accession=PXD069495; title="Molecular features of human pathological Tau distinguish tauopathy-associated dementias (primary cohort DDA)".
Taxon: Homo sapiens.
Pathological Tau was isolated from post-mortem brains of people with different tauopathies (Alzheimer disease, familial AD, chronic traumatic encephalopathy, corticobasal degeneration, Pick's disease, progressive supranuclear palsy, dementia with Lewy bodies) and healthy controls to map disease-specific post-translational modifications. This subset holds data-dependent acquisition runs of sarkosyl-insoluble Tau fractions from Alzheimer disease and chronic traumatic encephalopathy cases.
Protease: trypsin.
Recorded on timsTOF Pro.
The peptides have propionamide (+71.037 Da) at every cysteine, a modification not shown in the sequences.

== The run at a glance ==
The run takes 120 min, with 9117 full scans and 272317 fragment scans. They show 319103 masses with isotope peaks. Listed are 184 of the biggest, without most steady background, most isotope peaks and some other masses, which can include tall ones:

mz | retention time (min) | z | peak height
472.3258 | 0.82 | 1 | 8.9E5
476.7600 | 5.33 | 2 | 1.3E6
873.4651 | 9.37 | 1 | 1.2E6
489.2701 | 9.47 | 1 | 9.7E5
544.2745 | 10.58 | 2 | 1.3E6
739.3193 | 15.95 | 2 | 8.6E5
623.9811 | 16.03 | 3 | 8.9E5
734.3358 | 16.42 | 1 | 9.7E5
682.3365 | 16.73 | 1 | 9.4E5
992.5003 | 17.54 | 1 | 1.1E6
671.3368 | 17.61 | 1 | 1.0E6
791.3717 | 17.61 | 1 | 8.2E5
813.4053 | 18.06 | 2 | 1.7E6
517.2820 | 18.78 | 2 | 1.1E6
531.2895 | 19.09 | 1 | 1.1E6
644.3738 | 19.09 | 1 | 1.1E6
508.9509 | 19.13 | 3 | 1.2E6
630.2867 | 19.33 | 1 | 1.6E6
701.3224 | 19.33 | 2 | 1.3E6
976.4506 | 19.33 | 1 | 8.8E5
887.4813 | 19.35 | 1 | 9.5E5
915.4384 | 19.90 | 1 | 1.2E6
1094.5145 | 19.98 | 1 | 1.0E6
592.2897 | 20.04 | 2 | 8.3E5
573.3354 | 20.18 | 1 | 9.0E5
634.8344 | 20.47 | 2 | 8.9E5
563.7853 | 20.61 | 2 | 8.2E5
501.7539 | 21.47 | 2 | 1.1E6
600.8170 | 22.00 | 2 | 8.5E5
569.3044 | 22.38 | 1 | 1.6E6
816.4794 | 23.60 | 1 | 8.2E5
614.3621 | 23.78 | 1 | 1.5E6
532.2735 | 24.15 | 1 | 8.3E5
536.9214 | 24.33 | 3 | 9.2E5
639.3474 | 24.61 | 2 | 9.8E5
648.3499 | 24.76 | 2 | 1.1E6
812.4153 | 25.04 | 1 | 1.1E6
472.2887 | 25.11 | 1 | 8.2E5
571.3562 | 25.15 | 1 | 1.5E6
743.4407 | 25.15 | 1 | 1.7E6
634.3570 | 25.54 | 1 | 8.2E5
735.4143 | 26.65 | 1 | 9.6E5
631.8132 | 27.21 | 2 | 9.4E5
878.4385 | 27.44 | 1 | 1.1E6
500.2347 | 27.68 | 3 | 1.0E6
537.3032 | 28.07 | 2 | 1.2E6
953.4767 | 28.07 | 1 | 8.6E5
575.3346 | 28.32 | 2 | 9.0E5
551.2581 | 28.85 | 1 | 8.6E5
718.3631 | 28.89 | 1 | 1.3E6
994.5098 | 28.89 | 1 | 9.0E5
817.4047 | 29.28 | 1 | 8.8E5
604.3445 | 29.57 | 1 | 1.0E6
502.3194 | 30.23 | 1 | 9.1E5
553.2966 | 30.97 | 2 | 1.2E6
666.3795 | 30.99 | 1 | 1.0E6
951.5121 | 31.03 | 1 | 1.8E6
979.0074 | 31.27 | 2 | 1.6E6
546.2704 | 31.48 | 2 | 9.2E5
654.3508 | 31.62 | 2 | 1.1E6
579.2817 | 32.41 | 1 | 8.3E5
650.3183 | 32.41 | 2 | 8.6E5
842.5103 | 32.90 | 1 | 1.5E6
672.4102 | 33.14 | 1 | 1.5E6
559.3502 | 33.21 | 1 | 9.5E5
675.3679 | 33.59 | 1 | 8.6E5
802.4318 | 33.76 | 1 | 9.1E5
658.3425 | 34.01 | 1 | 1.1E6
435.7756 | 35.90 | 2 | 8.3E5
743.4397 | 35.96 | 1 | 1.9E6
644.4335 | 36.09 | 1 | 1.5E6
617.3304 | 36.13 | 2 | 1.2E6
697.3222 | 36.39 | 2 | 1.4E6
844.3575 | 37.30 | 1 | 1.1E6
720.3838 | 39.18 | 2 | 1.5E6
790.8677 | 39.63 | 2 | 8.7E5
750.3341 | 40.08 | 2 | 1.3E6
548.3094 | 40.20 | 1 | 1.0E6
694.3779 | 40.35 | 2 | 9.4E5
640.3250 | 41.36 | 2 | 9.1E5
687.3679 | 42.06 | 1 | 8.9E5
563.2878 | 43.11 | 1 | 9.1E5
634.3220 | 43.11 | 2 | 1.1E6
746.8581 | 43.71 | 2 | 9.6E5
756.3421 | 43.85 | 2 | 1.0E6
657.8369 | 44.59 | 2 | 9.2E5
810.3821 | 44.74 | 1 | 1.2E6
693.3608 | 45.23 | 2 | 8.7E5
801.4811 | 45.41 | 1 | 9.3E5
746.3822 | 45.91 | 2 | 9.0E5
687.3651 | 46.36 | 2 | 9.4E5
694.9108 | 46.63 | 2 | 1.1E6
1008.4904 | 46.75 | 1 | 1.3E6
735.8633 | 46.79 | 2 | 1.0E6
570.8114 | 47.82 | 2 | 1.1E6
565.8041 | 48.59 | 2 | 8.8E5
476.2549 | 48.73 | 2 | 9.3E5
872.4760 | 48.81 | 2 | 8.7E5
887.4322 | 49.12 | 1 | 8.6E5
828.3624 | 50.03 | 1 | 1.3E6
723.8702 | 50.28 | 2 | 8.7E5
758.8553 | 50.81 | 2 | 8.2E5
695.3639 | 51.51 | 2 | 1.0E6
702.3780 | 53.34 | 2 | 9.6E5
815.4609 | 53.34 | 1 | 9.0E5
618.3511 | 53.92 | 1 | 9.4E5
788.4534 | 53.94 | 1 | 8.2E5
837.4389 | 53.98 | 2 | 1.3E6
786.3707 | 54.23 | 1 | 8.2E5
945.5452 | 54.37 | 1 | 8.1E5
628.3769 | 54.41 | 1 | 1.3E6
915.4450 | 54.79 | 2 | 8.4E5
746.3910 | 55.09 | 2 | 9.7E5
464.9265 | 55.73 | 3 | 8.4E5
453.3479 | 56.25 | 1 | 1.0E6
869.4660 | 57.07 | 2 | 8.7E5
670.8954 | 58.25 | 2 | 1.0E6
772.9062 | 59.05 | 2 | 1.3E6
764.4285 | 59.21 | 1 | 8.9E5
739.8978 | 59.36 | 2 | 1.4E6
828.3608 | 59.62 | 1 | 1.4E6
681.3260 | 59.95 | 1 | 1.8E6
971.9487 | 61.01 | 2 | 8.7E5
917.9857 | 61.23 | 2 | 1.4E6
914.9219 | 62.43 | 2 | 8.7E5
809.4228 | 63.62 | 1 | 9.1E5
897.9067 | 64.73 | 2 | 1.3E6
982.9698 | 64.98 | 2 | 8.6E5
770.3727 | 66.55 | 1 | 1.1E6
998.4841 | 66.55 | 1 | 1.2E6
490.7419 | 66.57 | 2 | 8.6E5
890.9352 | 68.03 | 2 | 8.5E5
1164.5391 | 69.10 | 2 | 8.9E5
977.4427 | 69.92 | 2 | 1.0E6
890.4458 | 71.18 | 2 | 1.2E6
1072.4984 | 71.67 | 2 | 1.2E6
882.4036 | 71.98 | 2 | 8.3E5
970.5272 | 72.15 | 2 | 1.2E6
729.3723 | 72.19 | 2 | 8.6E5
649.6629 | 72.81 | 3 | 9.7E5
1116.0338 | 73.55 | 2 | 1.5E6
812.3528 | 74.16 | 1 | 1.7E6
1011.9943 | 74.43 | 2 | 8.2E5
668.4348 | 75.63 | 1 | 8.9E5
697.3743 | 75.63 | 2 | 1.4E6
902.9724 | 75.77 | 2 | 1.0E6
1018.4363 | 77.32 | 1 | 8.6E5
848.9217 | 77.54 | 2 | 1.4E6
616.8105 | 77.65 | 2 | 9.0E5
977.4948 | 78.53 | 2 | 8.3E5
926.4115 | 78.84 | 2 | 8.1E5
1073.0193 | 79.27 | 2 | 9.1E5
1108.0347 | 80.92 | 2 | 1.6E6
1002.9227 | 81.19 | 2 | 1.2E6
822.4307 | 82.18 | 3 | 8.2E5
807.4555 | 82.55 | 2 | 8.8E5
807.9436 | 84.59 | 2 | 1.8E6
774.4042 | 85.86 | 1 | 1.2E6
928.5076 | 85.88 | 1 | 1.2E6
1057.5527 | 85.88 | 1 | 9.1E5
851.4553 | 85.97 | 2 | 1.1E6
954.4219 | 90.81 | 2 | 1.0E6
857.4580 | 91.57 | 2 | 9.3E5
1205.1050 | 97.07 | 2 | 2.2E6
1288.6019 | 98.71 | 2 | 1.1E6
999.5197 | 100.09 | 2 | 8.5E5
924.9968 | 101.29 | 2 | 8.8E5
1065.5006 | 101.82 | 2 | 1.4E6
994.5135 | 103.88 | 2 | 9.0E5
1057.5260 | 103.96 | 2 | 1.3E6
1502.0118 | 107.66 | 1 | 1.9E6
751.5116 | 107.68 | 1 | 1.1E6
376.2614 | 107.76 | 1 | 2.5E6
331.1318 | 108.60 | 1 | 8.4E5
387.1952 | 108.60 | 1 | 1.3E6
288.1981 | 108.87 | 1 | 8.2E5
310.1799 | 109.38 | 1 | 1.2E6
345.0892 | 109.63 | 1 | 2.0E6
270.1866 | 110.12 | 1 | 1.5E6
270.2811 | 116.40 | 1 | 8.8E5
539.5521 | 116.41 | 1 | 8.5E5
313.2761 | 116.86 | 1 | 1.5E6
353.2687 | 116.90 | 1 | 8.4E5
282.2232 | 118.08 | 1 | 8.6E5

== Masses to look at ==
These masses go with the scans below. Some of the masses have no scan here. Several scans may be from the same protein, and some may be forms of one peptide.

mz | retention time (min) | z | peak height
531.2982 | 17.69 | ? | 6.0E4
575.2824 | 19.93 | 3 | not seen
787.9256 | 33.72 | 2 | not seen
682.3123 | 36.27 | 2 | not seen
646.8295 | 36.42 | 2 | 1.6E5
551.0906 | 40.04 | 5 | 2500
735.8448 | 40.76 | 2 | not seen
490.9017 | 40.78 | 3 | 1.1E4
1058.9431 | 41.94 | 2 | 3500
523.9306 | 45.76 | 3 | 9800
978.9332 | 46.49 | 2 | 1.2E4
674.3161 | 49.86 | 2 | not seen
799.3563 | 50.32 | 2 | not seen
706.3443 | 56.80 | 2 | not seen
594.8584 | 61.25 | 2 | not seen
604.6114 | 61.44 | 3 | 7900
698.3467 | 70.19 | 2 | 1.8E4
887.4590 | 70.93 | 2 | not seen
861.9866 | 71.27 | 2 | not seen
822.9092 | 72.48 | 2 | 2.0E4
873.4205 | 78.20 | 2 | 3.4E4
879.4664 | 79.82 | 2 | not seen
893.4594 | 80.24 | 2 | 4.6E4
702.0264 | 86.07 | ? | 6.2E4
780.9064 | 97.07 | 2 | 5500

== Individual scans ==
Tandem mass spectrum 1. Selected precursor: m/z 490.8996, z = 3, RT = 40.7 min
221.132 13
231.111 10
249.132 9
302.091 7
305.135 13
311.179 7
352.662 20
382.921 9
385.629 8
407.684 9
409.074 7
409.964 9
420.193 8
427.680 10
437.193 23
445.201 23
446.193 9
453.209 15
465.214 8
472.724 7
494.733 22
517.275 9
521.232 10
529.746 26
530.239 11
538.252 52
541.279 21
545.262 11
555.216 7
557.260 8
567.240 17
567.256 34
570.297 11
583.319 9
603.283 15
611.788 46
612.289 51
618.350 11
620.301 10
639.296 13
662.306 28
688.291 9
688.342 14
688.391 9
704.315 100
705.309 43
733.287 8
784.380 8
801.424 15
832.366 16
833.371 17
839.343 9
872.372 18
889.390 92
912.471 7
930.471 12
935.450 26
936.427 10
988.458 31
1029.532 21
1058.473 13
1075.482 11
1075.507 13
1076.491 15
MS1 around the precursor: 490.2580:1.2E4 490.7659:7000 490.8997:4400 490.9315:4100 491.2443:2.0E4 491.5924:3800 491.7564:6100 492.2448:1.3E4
Best match: FTFSVGQHNYDR
ID confidence: 0.99
From: Voltage-dependent calcium channel subunit alpha-2/delta-1 (CACNA2D1, P54289)
Ion assignments:
| m/z | ion |
|---|---|
| 221.132 | a2 |
| 231.111 | b2-18 |
| 352.662 | y5(2+) |
| 407.684 | y6-18(2+) |
| 445.201 | y7(2+) |
| 453.209 | y3 |
| 465.214 | b4-18 |
| 494.733 | y8(2+) |
| 529.746 | y9-17(2+) |
| 538.252 | y9(2+) |
| 567.256 | y4 |
| 611.788 | y10(2+) |
| 612.289 | y10(2+) M+1 |
| 662.306 | y11(2+) |
| 704.315 | y5 |
| 832.366 | y6 |
| 833.371 | y6 M+1 |
| 872.372 | y7-17 |
| 889.390 | y7 |
| 988.458 | y8 |
| 1058.473 | y9-17 |
| 1075.482 | y9 |

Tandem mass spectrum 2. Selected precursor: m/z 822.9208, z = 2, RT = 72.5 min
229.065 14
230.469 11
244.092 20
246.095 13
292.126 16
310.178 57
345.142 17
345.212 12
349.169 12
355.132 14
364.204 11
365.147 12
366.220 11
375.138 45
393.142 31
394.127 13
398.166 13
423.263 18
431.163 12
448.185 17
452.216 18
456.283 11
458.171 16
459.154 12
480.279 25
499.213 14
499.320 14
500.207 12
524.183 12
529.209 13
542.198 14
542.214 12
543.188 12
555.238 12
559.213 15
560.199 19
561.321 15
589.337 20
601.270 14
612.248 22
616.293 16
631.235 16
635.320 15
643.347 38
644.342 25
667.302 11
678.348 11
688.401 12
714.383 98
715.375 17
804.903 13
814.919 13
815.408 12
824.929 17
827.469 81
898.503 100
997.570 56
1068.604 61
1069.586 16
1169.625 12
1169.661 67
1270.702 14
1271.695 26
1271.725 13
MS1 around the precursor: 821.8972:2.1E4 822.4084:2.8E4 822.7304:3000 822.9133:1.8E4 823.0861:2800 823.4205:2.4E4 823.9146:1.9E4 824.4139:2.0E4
Best match: MNETTAVALAYGIYK
ID confidence: 0.99
From: Heat shock 70 kDa protein 4 (HSPA4, P34932) (or a close relative)
Ion assignments:
| m/z | ion |
|---|---|
| 229.065 | b2-17 |
| 244.092 | internal NE |
| 246.095 | b2 |
| 310.178 | y2 |
| 345.142 | internal NET |
| 375.138 | b3 |
| 423.263 | y3 |
| 458.171 | b4-18 |
| 459.154 | b4-17 |
| 480.279 | y4 |
| 559.213 | b5-18 |
| 560.199 | b5-17 |
| 631.235 | b6-17 |
| 643.347 | y5 |
| 714.383 | y6 |
| 827.469 | y7 |
| 898.503 | y8 |
| 997.570 | y9 |
| 1068.604 | y10 |
| 1169.661 | y11 |
| 1270.702 | y12 |

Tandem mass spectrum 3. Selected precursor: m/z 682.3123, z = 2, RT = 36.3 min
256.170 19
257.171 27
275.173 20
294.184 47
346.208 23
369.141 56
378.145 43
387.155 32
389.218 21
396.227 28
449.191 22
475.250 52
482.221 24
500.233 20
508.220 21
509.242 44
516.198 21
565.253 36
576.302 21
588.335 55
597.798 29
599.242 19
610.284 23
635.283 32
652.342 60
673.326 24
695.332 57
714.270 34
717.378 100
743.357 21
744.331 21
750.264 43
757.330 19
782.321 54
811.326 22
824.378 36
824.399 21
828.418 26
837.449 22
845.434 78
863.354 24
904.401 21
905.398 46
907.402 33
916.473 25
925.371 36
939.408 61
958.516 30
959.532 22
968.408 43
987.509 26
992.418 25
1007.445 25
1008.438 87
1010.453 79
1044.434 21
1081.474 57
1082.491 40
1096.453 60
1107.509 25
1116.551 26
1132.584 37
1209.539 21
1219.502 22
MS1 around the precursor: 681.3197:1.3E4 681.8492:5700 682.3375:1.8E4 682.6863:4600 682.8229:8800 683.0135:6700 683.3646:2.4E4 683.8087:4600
Best match: GPIQWM(+15.99)ACENK
ID confidence: 0.90
From: Voltage-dependent calcium channel subunit alpha-2/delta-1 (CACNA2D1, P54289)
Ion assignments:
| m/z | ion |
|---|---|
| 396.227 | b4 |
| 635.283 | y5 |
| 782.321 | y6 |
| 904.401 | y7-64 |
| 968.408 | y7 |
| 1096.453 | y8 |
| 1209.539 | y9 |

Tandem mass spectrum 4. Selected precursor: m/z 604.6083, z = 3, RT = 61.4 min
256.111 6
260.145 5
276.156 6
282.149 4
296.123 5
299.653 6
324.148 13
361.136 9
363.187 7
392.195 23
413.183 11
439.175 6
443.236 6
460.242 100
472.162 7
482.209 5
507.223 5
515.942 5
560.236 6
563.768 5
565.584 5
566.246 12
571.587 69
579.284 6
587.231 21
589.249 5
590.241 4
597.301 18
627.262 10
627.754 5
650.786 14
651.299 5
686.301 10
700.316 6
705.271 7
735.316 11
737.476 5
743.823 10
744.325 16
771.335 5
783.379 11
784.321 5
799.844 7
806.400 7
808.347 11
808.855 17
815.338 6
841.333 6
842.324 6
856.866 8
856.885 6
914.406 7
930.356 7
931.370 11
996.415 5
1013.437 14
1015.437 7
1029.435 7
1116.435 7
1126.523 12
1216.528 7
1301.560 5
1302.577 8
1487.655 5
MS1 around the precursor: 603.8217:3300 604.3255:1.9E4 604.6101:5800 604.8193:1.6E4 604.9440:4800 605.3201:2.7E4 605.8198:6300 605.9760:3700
Best match: VPEWCLDDWHPSEK
ID confidence: 0.99
From: NADH dehydrogenase [ubiquinone] 1 beta subcomplex subunit 9 (NDUFB9, Q9Y6M9)
Ion assignments:
| m/z | ion |
|---|---|
| 276.156 | y2 |
| 324.148 | internal WH |
| 361.136 | internal WC |
| 363.187 | y3 |
| 392.195 | y6(2+) |
| 413.183 | internal PEW |
| 439.175 | internal DWH |
| 460.242 | y4 |
| 507.223 | y8(2+) |
| 563.768 | y9(2+) |
| 571.587 | y13(3+) |
| 579.284 | y5-18 |
| 587.231 | internal PEWC |
| 589.249 | internal WCLD |
| 597.301 | y5 |
| 650.786 | y10(2+) |
| 686.301 | b5 |
| 700.316 | internal PEWCL |
| 735.316 | y11-17(2+) |
| 743.823 | y11(2+) |
| 744.325 | y11(2+) M+1 |
| 783.379 | y6 |
| 799.844 | y12-17(2+) |
| 808.347 | y12(2+) |
| 808.855 | y12(2+) M+1 |
| 815.338 | internal PEWCLD |
| 856.866 | y13(2+) |
| 914.406 | b7 |
| 996.415 | y8-17 |
| 1013.437 | y8 |
| 1029.435 | b8 |
| 1126.523 | y9 |

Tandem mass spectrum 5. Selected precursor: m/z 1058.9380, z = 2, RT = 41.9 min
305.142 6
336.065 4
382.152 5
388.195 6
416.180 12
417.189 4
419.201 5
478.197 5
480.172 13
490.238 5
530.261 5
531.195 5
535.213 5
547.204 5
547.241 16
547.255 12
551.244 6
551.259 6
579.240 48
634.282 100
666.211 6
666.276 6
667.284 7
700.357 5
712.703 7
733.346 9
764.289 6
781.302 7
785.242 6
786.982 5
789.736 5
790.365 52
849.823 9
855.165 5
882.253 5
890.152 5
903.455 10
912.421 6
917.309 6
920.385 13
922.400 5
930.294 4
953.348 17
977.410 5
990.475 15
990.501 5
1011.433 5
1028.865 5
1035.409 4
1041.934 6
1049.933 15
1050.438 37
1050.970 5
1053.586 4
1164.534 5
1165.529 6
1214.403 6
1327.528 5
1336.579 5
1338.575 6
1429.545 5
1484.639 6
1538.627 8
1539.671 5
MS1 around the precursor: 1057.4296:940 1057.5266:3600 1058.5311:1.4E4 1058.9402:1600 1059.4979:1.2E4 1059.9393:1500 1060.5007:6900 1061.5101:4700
Best match: YDSGGVSN(+0.98)GDCSLGVSGDEAR
ID confidence: 0.98
From: Inactive phospholipase C-like protein 2 (PLCL2, Q9UPR0)
Ion assignments:
| m/z | ion |
|---|---|
| 480.172 | b5 |
| 547.241 | y5 |
| 551.244 | a6 |
| 579.240 | b6 |
| 634.282 | y6 |
| 666.276 | b7 |
| 733.346 | y7 |
| 781.302 | b8 |
| 790.365 | y8 |
| 903.455 | y9 |
| 953.348 | b10 |
| 977.410 | y20(2+) |
| 990.475 | y10 |
| 1049.933 | precursor-18(2+) |
| 1050.438 | precursor-17(2+) |
| 1164.534 | y11 |
| 1165.529 | y11 M+1 |
| 1214.403 | b12 |
| 1327.528 | b13 |
| 1336.579 | y13 |
| 1538.627 | y15 |

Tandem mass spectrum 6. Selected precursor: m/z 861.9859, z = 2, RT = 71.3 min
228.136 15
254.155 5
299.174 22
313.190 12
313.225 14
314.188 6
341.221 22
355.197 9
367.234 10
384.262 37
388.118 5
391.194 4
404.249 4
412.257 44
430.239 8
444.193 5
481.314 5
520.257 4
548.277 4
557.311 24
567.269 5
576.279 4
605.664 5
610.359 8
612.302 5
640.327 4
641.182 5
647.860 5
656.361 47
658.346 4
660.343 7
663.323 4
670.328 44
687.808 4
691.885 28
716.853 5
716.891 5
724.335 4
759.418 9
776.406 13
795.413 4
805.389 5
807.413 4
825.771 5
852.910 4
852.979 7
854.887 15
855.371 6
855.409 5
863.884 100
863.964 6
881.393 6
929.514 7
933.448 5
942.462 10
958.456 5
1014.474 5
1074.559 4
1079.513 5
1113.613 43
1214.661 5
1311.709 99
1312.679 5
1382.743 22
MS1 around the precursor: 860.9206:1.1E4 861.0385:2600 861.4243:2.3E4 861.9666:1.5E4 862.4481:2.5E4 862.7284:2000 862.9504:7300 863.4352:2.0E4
Best match: GVALAPTPSAVVCTLPR
ID confidence: 0.99
From: Inactive phospholipase C-like protein 2 (PLCL2, Q9UPR0)
Ion assignments:
| m/z | ion |
|---|---|
| 228.136 | b3 |
| 313.225 | a4 |
| 341.221 | b4 |
| 355.197 | internal PSAV |
| 384.262 | a5 |
| 412.257 | b5 |
| 557.311 | y10(2+) |
| 610.359 | b7 |
| 656.361 | y12(2+) |
| 660.343 | y5 |
| 691.885 | y13(2+) |
| 759.418 | y6 |
| 852.979 | precursor-18(2+) |
| 929.514 | y8 |
| 1113.613 | y10 |
| 1214.661 | y11 |
| 1311.709 | y12 |
| 1382.743 | y13 |

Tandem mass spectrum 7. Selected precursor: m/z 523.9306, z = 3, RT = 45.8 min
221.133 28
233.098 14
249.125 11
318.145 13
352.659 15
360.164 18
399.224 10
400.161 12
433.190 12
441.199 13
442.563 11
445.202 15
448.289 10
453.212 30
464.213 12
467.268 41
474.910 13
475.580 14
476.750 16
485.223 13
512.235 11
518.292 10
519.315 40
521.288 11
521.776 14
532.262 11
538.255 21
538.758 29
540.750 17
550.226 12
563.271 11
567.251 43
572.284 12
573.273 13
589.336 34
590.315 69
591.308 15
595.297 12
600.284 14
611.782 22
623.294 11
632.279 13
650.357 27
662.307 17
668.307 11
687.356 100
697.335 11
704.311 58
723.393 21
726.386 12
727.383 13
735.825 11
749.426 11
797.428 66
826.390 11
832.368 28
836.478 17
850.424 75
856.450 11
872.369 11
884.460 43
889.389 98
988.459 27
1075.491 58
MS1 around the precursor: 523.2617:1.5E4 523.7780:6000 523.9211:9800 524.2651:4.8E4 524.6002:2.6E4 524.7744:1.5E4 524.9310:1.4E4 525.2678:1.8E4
Relative to scan 1, the neutral mass is about 99.09 Da heavier. Shared peaks include that scan's y6, y7, y7(2+), y8, y9, y9(2+), y10(2+) and y11(2+).
Best match: VFTFSVGQHNYDR
ID confidence: 0.90
From: Voltage-dependent calcium channel subunit alpha-2/delta-1 (CACNA2D1, P54289)
Ion assignments:
| m/z | ion |
|---|---|
| 352.659 | y5(2+) |
| 445.202 | y7(2+) |
| 453.212 | y3 |
| 538.255 | y9(2+) |
| 538.758 | y9(2+) M+1 |
| 550.226 | y4-17 |
| 567.251 | y4 |
| 611.782 | y10(2+) |
| 662.307 | y11(2+) |
| 704.311 | y5 |
| 832.368 | y6 |
| 872.369 | y7-17 |
| 889.389 | y7 |
| 988.459 | y8 |
| 1075.491 | y9 |

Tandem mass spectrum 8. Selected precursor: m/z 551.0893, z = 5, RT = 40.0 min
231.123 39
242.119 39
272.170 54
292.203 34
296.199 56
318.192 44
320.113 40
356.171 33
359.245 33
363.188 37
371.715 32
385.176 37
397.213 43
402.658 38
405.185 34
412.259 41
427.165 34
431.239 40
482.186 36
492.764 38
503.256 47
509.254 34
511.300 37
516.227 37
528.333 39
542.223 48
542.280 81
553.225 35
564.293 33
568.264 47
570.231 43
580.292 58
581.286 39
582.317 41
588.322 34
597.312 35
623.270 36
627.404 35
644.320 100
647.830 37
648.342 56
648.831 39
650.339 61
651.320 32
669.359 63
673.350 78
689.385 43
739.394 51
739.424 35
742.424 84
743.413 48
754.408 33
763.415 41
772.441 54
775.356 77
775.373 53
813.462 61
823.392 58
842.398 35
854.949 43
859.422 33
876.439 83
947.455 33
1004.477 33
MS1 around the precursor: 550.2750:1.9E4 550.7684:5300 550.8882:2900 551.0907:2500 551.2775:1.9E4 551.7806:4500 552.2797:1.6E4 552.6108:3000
Best match: QIHFAAVSCGLNKPGTENADVQKPR
ID confidence: 0.90
From: Inactive phospholipase C-like protein 2 (PLCL2, Q9UPR0)
Ion assignments:
| m/z | ion |
|---|---|
| 272.170 | y2 |
| 356.171 | internal HFA |
| 371.715 | y6(2+) |
| 385.176 | internal PGTE |
| 509.254 | b4-17 |
| 511.300 | y4-17 |
| 528.333 | y4 |
| 580.292 | b5-17 |
| 597.312 | b5 |
| 627.404 | y5 |
| 647.830 | b12-18(2+) |
| 650.339 | b6-18 |
| 651.320 | b6-17 |
| 742.424 | y6 |
| 813.462 | y7 |

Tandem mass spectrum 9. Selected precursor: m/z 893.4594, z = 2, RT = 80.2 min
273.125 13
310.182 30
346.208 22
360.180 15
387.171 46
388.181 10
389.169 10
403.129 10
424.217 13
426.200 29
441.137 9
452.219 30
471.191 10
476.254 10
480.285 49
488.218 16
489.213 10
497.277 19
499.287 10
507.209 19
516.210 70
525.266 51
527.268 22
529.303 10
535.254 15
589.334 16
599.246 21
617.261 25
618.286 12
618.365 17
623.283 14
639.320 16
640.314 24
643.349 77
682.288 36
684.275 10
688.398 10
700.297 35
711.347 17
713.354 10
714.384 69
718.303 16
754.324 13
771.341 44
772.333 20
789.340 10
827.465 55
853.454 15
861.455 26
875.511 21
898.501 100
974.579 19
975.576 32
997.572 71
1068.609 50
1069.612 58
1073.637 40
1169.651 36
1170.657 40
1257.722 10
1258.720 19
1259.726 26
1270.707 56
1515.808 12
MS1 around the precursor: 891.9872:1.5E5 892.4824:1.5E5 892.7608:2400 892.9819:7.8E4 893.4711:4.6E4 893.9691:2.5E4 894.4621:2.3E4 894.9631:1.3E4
Against scan 2, the neutral mass is about 141.08 Da heavier. Shared peaks include scan 2's y5, y6, y7, y8, y9, y10, y11 and y12. Moved by the same mass: scan 2's b2 to 387.171 (b3 here), b3 to 516.210 (b4 here).
Best match: (+27.99)-LMNETTAVALAYGIYK
ID confidence: 0.90
From: Heat shock 70 kDa protein 4 (HSPA4, P34932) (or a close relative)
Ion assignments:
| m/z | ion |
|---|---|
| 273.125 | b2 |
| 387.171 | b3 |
| 480.285 | y4 |
| 488.218 | a4 |
| 499.287 | y9(2+) |
| 516.210 | b4 |
| 599.246 | b5-18 |
| 617.261 | b5 |
| 643.349 | y5 |
| 700.297 | b6-18 |
| 714.384 | y6 |
| 718.303 | b6 |
| 771.341 | b7-18 |
| 772.333 | b7-17 |
| 789.340 | b7 |
| 827.465 | y7 |
| 898.501 | y8 |
| 997.572 | y9 |
| 1068.609 | y10 |
| 1069.612 | y10 M+1 |
| 1169.651 | y11 |
| 1170.657 | y11 M+1 |
| 1270.707 | y12 |

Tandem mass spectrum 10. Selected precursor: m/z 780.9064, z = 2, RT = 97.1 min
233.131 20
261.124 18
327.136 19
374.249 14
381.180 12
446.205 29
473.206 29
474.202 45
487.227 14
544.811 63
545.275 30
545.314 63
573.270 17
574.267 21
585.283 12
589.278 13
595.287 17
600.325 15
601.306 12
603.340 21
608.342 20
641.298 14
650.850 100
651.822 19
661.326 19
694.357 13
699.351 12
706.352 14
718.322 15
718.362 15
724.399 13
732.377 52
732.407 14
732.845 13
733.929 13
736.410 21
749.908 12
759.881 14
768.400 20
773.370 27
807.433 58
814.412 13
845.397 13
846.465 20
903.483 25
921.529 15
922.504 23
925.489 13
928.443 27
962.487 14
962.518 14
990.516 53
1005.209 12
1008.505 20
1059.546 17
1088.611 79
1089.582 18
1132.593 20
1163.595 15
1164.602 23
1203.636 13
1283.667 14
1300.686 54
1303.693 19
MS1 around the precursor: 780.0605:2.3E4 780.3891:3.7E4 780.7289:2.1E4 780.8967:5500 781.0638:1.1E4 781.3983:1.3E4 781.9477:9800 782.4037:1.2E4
Best match: PYPDPAIAQFSVQK
ID confidence: 0.99
From: Heat shock 70 kDa protein 4 (HSPA4, P34932)
Ion assignments:
| m/z | ion |
|---|---|
| 233.131 | a2 |
| 261.124 | b2 |
| 381.180 | internal PDPA |
| 473.206 | b4 |
| 544.811 | y10(2+) |
| 545.314 | y10(2+) M+1 |
| 608.342 | y5 |
| 641.298 | b6 |
| 650.850 | y12(2+) |
| 732.377 | y13(2+) |
| 736.410 | y6 |
| 807.433 | y7 |
| 903.483 | y8-17 |
| 1088.611 | y10 |
| 1203.636 | y11 |
| 1283.667 | y12-17 |
| 1300.686 | y12 |

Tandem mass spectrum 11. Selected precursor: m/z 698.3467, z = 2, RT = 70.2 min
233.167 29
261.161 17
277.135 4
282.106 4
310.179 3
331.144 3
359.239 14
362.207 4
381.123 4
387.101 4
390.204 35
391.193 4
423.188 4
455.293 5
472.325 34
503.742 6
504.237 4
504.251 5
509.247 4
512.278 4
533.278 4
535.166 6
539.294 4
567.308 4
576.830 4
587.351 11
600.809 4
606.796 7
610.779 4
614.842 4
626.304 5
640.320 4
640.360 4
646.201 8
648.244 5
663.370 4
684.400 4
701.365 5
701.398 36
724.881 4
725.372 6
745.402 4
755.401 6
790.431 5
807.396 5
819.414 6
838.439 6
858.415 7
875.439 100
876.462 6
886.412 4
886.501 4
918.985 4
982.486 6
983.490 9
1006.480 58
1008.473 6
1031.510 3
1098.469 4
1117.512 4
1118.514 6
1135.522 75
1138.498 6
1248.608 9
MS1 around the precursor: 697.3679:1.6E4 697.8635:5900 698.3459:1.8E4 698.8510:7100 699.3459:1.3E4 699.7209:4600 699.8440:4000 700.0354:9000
Best match: FLEMCNDLLAR
ID confidence: 0.99
From: Heat shock 70 kDa protein 4 (HSPA4, P34932)
Ion assignments:
| m/z | ion |
|---|---|
| 233.167 | a2 |
| 261.161 | b2 |
| 359.239 | y3 |
| 362.207 | a3 |
| 390.204 | b3 |
| 455.293 | y4-17 |
| 472.325 | y4 |
| 503.742 | y8(2+) |
| 535.166 | internal MCND |
| 587.351 | y5 |
| 701.398 | y6 |
| 858.415 | y7-17 |
| 875.439 | y7 |
| 1006.480 | y8 |
| 1117.512 | y9-18 |
| 1118.514 | y9-17 |
| 1135.522 | y9 |
| 1248.608 | y10 |

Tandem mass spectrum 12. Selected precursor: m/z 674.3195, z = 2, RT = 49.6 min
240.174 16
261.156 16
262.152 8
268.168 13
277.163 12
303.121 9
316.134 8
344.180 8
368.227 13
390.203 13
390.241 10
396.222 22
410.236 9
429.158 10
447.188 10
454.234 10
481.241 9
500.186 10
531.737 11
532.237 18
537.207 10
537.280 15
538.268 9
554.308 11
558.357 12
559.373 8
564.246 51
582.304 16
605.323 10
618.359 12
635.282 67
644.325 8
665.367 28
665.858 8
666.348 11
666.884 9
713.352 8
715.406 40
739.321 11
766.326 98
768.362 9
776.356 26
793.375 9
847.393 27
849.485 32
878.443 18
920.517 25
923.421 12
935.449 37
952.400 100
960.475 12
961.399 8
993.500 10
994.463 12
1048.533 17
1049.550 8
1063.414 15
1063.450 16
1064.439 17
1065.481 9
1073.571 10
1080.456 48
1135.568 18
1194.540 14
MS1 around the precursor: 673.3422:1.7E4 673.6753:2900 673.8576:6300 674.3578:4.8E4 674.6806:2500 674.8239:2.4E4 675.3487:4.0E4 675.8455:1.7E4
Against scan 3, the neutral mass is about 15.99 Da lighter. The peaks in common include scan 3's b4 and y5. Shifted by that mass: scan 3's y6 to 766.326, y7 to 952.400, y8 to 1080.456.
Best match: GPIQWMACENK
ID confidence: 0.99
From: Voltage-dependent calcium channel subunit alpha-2/delta-1 (CACNA2D1, P54289)
Ion assignments:
| m/z | ion |
|---|---|
| 240.174 | a3 |
| 261.156 | y2 |
| 268.168 | b3 |
| 368.227 | a4 |
| 390.203 | y3 |
| 396.222 | b4 |
| 531.737 | y8-18(2+) |
| 554.308 | a5 |
| 564.246 | y4 |
| 582.304 | b5 |
| 635.282 | y5 |
| 713.352 | b6 |
| 766.326 | y6 |
| 952.400 | y7 |
| 1063.450 | y8-17 |
| 1080.456 | y8 |

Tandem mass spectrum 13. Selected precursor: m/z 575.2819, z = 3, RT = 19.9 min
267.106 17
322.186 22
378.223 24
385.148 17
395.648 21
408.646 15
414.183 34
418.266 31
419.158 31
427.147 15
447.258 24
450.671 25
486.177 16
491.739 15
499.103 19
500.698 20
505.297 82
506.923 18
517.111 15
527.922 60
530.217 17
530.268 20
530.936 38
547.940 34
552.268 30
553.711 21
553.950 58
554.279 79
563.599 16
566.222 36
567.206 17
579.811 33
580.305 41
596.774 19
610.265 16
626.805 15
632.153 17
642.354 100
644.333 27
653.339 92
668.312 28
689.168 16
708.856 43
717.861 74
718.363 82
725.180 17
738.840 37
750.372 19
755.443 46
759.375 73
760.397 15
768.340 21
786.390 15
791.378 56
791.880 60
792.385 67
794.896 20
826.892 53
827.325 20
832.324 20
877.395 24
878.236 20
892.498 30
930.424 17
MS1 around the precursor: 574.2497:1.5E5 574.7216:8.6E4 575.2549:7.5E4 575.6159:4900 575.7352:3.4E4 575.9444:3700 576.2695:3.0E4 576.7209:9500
Best match: AAM(+15.99)EFHEHLHSIGTK
ID confidence: 0.99
From: Inactive phospholipase C-like protein 2 (PLCL2, Q9UPR0)
Ion assignments:
| m/z | ion |
|---|---|
| 378.223 | y7(2+) |
| 418.266 | y4 |
| 419.158 | b4 |
| 505.297 | y5 |
| 527.922 | y13(3+) |
| 566.222 | b5 |
| 579.811 | y10(2+) |
| 610.265 | b10(2+) |
| 642.354 | y6 |
| 644.333 | y11-18(2+) |
| 653.339 | y11(2+) |
| 708.856 | y12-18(2+) |
| 717.861 | y12(2+) |
| 718.363 | y12(2+) M+1 |
| 738.840 | b13(2+) |
| 755.443 | y7 |
| 759.375 | y13-64(2+) |
| 791.378 | y13(2+) |
| 791.880 | y13(2+) M+1 |
| 792.385 | y13(2+) M+2 |
| 794.896 | y14-64(2+) |
| 826.892 | y14(2+) |
| 832.324 | b7 |
| 892.498 | y8 |

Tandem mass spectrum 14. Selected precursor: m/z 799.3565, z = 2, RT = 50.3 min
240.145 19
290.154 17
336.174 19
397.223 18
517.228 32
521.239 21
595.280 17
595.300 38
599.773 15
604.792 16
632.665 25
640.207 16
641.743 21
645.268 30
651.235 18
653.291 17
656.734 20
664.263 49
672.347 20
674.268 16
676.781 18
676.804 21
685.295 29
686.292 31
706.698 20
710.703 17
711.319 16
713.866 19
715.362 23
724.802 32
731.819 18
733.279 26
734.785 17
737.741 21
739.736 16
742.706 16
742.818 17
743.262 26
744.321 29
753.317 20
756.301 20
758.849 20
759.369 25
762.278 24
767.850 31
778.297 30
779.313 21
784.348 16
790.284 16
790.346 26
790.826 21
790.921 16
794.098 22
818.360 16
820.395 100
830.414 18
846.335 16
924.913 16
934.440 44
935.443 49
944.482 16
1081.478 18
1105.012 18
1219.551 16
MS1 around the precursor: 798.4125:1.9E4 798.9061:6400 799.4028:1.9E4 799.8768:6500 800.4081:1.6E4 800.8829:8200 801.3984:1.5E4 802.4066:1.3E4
Best match: IDSSNM(+15.99)NPQDFWK
ID confidence: 0.99
From: Inactive phospholipase C-like protein 2 (PLCL2, Q9UPR0)
Ion assignments:
| m/z | ion |
|---|---|
| 517.228 | b5 |
| 595.280 | y4 |
| 664.263 | b6 |
| 676.781 | y11-17(2+) |
| 685.295 | y11(2+) |
| 742.818 | y12(2+) |
| 778.297 | b7 |
| 790.346 | precursor-18(2+) |
| 790.826 | precursor-17(2+) |
| 820.395 | y6 |
| 934.440 | y7 |
| 935.443 | y7 M+1 |
| 1081.478 | y8 |

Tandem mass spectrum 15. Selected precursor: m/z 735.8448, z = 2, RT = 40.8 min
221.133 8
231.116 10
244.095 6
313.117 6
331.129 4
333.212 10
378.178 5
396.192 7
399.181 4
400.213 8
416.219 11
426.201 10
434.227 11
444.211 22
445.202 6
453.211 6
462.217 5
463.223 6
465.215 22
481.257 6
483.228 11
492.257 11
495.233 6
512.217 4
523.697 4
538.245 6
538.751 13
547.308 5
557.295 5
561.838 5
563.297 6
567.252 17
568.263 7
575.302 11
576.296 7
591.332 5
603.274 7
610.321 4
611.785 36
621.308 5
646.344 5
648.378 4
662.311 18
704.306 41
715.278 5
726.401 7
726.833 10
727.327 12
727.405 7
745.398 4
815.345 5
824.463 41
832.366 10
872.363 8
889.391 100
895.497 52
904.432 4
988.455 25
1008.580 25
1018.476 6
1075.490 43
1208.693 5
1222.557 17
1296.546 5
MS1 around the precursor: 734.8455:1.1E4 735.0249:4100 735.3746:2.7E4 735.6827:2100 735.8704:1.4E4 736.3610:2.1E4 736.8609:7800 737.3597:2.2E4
The same neutral mass as scan 1, in a different charge state and at about the same time. Recurring here: scan 1's y6, y7, y7(2+), y8, y9, y9(2+), y10(2+) and y11(2+).
Best match: FTFSVGQHNYDR
ID confidence: 0.99
From: Voltage-dependent calcium channel subunit alpha-2/delta-1 (CACNA2D1, P54289)
Ion assignments:
| m/z | ion |
|---|---|
| 231.116 | b2-18 |
| 378.178 | b3-18 |
| 396.192 | b3 |
| 444.211 | b8-17(2+) |
| 445.202 | y7(2+) |
| 453.211 | y3 |
| 465.215 | b4-18 |
| 483.228 | b4 |
| 538.245 | y9(2+) |
| 567.252 | y4 |
| 603.274 | y10-17(2+) |
| 611.785 | y10(2+) |
| 621.308 | b6-18 |
| 662.311 | y11(2+) |
| 704.306 | y5 |
| 726.833 | precursor-18(2+) |
| 727.327 | precursor-17(2+) |
| 815.345 | y6-17 |
| 832.366 | y6 |
| 872.363 | y7-17 |
| 889.391 | y7 |
| 904.432 | b8 |
| 988.455 | y8 |
| 1018.476 | b9 |
| 1075.490 | y9 |
| 1222.557 | y10 |
| 1296.546 | b11 |

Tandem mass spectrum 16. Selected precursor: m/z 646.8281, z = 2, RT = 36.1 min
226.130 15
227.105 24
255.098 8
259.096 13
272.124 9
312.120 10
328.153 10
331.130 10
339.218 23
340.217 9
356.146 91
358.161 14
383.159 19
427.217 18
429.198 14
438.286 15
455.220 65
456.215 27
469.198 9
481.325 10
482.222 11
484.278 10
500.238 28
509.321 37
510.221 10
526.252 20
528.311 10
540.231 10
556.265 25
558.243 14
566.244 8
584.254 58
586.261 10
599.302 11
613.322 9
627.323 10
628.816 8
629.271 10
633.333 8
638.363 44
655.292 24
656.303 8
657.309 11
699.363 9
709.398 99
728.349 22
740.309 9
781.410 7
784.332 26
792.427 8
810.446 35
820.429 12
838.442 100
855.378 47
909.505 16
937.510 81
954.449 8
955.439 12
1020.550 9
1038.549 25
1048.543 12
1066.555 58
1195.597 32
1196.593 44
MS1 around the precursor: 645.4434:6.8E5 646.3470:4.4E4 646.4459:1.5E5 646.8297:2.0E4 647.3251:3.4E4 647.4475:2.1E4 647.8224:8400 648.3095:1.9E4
Best match: no confident match

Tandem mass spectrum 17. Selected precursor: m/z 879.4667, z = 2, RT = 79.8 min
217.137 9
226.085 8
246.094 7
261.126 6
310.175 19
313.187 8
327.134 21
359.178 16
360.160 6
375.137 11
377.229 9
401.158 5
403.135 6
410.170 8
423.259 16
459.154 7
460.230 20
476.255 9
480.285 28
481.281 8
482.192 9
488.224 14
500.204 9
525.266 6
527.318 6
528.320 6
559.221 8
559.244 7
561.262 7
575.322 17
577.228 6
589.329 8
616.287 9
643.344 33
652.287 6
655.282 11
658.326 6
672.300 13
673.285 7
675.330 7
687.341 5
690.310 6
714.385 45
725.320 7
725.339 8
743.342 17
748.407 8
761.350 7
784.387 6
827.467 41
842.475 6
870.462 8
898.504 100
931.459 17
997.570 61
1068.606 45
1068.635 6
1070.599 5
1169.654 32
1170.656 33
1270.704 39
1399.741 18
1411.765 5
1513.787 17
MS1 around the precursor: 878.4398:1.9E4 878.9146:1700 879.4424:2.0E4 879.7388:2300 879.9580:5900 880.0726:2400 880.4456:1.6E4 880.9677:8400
Compared with scan 9, this peptide measures about 27.99 Da lighter. Recurring here: scan 9's y5, y6, y7, y8, y9, y10, y11 and y12. Shifted by that mass: scan 9's b3 to 359.178, b6 to 690.310, b7 to 761.350.
Best match: LMNETTAVALAYGIYK
ID confidence: 0.99
From: Heat shock 70 kDa protein 4 (HSPA4, P34932) (or a close relative)
Ion assignments:
| m/z | ion |
|---|---|
| 217.137 | a2 |
| 310.175 | y2 |
| 359.178 | b3 |
| 423.259 | y3 |
| 480.285 | y4 |
| 643.344 | y5 |
| 672.300 | b6-18 |
| 673.285 | b6-17 |
| 690.310 | b6 |
| 714.385 | y6 |
| 743.342 | b7-18 |
| 761.350 | b7 |
| 827.467 | y7 |
| 870.462 | precursor-18(2+) |
| 898.504 | y8 |
| 931.459 | b9 |
| 997.570 | y9 |
| 1068.606 | y10 |
| 1169.654 | y11 |
| 1170.656 | y11 M+1 |
| 1270.704 | y12 |
| 1399.741 | y13 |
| 1513.787 | y14 |

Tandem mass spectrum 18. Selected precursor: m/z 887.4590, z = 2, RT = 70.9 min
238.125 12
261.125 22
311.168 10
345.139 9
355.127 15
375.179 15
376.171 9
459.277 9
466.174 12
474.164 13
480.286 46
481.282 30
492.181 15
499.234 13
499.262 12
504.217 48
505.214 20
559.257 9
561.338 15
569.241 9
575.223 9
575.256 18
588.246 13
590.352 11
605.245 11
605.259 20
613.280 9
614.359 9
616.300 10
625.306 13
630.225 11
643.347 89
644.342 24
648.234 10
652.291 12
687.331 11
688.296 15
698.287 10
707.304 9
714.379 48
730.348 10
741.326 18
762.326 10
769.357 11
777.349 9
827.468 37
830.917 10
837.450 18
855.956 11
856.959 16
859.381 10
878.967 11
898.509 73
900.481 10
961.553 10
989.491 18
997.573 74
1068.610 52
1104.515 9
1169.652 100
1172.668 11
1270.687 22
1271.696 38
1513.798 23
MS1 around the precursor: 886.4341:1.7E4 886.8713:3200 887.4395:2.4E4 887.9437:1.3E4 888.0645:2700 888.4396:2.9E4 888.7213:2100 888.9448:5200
Against scan 17, this peptide measures about 15.98 Da heavier. Shared peaks include that scan's y6, y7, y8, y9, y10, y11, y12 and y14. Shifted by that mass: that scan's b7 to 777.349.
Best match: LM(+15.99)NETTAVALAYGIYK
ID confidence: 0.99
From: Heat shock 70 kDa protein 4 (HSPA4, P34932) (or a close relative)
Ion assignments:
| m/z | ion |
|---|---|
| 261.125 | b2 |
| 345.139 | internal NET |
| 480.286 | y4 |
| 492.181 | internal M(+15.99)NET |
| 504.217 | b4 |
| 605.259 | b5 |
| 643.347 | y5 |
| 688.296 | b6-18 |
| 714.379 | y6 |
| 777.349 | b7 |
| 827.468 | y7 |
| 830.917 | y15(2+) |
| 859.381 | b8-17 |
| 898.509 | y8 |
| 997.573 | y9 |
| 1068.610 | y10 |
| 1169.652 | y11 |
| 1270.687 | y12 |
| 1513.798 | y14 |

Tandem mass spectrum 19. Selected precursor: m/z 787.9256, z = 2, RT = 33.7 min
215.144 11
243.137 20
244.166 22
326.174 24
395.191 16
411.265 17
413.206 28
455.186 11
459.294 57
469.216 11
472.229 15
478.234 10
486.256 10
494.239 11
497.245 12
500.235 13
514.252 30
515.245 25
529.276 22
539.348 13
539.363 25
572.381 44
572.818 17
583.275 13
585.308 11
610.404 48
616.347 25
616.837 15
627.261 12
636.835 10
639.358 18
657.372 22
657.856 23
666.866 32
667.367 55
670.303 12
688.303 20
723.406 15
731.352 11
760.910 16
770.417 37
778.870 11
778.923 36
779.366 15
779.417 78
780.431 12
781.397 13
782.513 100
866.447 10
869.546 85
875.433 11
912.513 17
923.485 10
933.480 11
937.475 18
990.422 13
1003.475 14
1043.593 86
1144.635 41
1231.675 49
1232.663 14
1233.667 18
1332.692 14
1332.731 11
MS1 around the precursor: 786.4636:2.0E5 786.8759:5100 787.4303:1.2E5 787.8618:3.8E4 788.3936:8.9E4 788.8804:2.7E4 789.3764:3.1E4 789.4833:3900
Best match: ELTSTCSPIISKPK
ID confidence: 0.99
From: Heat shock 70 kDa protein 4 (HSPA4, P34932)
Ion assignments:
| m/z | ion |
|---|---|
| 243.137 | b2 |
| 244.166 | y2 |
| 326.174 | b3-18 |
| 413.206 | b4-18 |
| 459.294 | y4 |
| 514.252 | b5-18 |
| 572.381 | y5 |
| 572.818 | y10(2+) |
| 616.347 | y11(2+) |
| 657.856 | y12-18(2+) |
| 666.866 | y12(2+) |
| 688.303 | b6-18 |
| 723.406 | y13(2+) |
| 778.923 | precursor-18(2+) |
| 779.417 | precursor-17(2+) |
| 782.513 | y7 |
| 869.546 | y8 |
| 1003.475 | b9 |
| 1043.593 | y9 |
| 1144.635 | y10 |
| 1231.675 | y11 |
| 1332.731 | y12 |

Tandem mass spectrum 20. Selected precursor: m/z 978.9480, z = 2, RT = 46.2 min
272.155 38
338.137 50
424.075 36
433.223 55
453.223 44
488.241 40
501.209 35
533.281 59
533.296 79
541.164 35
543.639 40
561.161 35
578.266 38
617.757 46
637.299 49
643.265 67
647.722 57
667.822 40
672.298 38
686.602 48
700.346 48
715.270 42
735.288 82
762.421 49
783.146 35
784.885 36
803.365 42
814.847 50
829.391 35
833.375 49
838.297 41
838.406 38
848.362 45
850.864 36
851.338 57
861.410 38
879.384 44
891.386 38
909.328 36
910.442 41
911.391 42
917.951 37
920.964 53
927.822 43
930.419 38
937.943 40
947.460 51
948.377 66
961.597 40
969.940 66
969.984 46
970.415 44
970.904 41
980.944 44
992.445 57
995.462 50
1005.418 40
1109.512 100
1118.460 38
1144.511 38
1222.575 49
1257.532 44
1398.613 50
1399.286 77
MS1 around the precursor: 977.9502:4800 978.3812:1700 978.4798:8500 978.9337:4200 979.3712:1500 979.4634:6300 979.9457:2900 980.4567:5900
Best match: ISSASDCINSM(+15.99)VEGSELK
ID confidence: 0.60
From: Inactive phospholipase C-like protein 2 (PLCL2, Q9UPR0), if the peptide is right
Ion assignments:
| m/z | ion |
|---|---|
| 533.296 | y5 |
| 735.288 | b7 |
| 848.362 | b8 |
| 969.940 | precursor-18(2+) |
| 970.415 | precursor-17(2+) |
| 995.462 | y9 |
| 1109.512 | y10 |
| 1222.575 | y11 |

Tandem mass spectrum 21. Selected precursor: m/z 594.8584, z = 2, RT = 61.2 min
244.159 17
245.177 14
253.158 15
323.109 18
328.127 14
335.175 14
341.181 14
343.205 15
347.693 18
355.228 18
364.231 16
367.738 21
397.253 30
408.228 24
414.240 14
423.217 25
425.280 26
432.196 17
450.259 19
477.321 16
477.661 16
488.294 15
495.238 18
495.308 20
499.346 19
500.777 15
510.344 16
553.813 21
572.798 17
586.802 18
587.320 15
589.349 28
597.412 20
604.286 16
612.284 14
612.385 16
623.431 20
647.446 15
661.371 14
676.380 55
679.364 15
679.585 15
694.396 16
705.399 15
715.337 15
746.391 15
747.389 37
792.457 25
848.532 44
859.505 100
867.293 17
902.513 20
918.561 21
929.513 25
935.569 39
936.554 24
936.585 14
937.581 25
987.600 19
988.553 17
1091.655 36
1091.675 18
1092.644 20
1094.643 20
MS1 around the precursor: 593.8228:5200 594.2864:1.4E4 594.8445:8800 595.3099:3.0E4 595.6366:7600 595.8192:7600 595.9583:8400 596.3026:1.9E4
Best match: PGVSPQLLHIK
ID confidence: 0.99
From: Inactive phospholipase C-like protein 2 (PLCL2, Q9UPR0)
Ion assignments:
| m/z | ion |
|---|---|
| 341.181 | b4 |
| 364.231 | internal LLH |
| 367.738 | y6-17(2+) |
| 397.253 | y3 |
| 477.321 | internal LLHI |
| 510.344 | y4 |
| 589.349 | internal PQLLH |
| 623.431 | y5 |
| 661.371 | b7-18 |
| 792.457 | b8 |
| 848.532 | y7 |
| 929.513 | b9 |
| 935.569 | y8 |
| 1091.655 | y10 |

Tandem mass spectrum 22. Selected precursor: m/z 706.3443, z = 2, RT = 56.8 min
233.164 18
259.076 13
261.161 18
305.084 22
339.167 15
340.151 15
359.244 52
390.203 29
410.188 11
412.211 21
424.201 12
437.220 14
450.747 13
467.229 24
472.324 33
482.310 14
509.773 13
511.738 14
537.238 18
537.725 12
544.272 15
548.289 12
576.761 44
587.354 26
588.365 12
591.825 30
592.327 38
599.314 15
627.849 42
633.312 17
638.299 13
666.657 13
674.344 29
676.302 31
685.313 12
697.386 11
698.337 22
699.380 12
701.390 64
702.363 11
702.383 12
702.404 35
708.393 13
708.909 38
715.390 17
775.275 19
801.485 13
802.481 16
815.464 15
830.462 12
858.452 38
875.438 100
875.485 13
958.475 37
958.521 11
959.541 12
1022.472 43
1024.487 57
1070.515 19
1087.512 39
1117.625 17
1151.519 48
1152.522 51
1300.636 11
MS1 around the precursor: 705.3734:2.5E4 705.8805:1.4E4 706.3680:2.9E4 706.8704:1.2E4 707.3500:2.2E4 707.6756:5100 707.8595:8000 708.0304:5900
Relative to scan 11, this peptide measures about 16.00 Da heavier. Shared peaks include that scan's b2, b3, y3, y4, y5, y6 and y7. Shifted by that mass, divided by the ion's charge: scan 11's y8 to 1022.472, y8(2+) to 511.738, y9 to 1151.519.
Best match: FLEM(+15.99)CNDLLAR
ID confidence: 0.99
From: Heat shock 70 kDa protein 4 (HSPA4, P34932)
Ion assignments:
| m/z | ion |
|---|---|
| 233.164 | a2 |
| 261.161 | b2 |
| 359.244 | y3 |
| 390.203 | b3 |
| 472.324 | y4 |
| 511.738 | y8(2+) |
| 537.238 | b4 |
| 587.354 | y5 |
| 674.344 | precursor-64(2+) |
| 701.390 | y6 |
| 875.438 | y7 |
| 958.475 | y8-64 |
| 1022.472 | y8 |
| 1087.512 | y9-64 |
| 1151.519 | y9 |
| 1152.522 | y9 M+1 |

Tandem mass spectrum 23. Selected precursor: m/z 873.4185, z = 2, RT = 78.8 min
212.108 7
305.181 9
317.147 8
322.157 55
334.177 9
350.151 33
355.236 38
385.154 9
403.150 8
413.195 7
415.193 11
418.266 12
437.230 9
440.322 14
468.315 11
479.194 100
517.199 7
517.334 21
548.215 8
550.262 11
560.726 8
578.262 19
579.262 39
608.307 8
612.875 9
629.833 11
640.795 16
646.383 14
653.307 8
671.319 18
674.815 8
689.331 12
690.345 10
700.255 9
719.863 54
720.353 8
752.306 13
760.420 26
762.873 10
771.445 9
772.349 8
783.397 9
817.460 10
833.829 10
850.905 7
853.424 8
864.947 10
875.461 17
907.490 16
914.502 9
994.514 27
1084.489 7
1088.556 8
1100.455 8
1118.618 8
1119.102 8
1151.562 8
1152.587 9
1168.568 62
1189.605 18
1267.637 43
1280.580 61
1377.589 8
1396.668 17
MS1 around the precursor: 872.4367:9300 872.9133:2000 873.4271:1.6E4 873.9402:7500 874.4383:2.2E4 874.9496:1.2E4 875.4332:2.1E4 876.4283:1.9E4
Best match: YWEVCSFNEVLASK
ID confidence: 0.99
From: Inactive phospholipase C-like protein 2 (PLCL2, Q9UPR0)
Ion assignments:
| m/z | ion |
|---|---|
| 305.181 | y3 |
| 322.157 | a2 |
| 350.151 | b2 |
| 418.266 | y4 |
| 479.194 | b3 |
| 517.334 | y5 |
| 578.262 | b4 |
| 646.383 | y6 |
| 752.306 | b5 |
| 760.420 | y7 |
| 907.490 | y8 |
| 994.514 | y9 |
| 1100.455 | b8 |
| 1168.568 | y10 |
| 1267.637 | y11 |
| 1396.668 | y12 |

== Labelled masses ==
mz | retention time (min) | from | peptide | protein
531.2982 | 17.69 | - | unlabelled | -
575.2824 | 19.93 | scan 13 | AAM(+15.99)EFHEHLHSIGTK | PLCL2
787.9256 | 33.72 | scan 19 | ELTSTCSPIISKPK | HSPA4
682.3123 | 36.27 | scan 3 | GPIQWM(+15.99)ACENK | CACNA2D1
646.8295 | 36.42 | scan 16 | unlabelled | -
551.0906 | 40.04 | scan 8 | QIHFAAVSCGLNKPGTENADVQKPR | PLCL2
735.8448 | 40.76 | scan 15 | FTFSVGQHNYDR | CACNA2D1
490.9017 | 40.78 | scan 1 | FTFSVGQHNYDR | CACNA2D1
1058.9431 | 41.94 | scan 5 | YDSGGVSN(+0.98)GDCSLGVSGDEAR | PLCL2
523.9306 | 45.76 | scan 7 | VFTFSVGQHNYDR | CACNA2D1
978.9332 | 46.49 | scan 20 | ISSASDCINSM(+15.99)VEGSELK (uncertain) | PLCL2, if the peptide is right
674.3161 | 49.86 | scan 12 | GPIQWMACENK | CACNA2D1
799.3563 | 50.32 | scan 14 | IDSSNM(+15.99)NPQDFWK | PLCL2
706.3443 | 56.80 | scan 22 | FLEM(+15.99)CNDLLAR | HSPA4
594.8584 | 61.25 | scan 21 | PGVSPQLLHIK | PLCL2
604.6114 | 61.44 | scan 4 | VPEWCLDDWHPSEK | NDUFB9
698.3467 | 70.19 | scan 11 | FLEMCNDLLAR | HSPA4
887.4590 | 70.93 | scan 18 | LM(+15.99)NETTAVALAYGIYK | HSPA4 (or a close relative)
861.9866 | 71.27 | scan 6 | GVALAPTPSAVVCTLPR | PLCL2
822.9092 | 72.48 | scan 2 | MNETTAVALAYGIYK | HSPA4 (or a close relative)
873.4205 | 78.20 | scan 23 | YWEVCSFNEVLASK | PLCL2
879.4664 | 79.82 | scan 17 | LMNETTAVALAYGIYK | HSPA4 (or a close relative)
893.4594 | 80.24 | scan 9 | (+27.99)-LMNETTAVALAYGIYK | HSPA4 (or a close relative)
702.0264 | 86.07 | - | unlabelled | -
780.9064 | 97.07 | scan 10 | PYPDPAIAQFSVQK | HSPA4

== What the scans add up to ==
- Scans 1, 3, 7, 12 and 15: 3 peptides of Voltage-dependent calcium channel subunit alpha-2/delta-1 (CACNA2D1, P54289). These scans cover residues 384-407 of its 1103 residues.
- Scans 2, 9, 10, 11, 17, 18, 19 and 22: 5 peptides of Heat shock 70 kDa protein 4 (HSPA4, P34932). These scans cover residues 170-185, 306-316, 453-466 and 774-787 of its 840 residues. 2 of the peptides could also come from a close relative.
- Scans 5, 6, 8, 13, 14, 21 and 23: 7 peptides of Inactive phospholipase C-like protein 2 (PLCL2, Q9UPR0). These scans cover residues 49-69, 78-94, 642-655, 682-694, 749-759, 1031-1045 and 1087-1111 of its 1127 residues. Scan 20 may belong here too.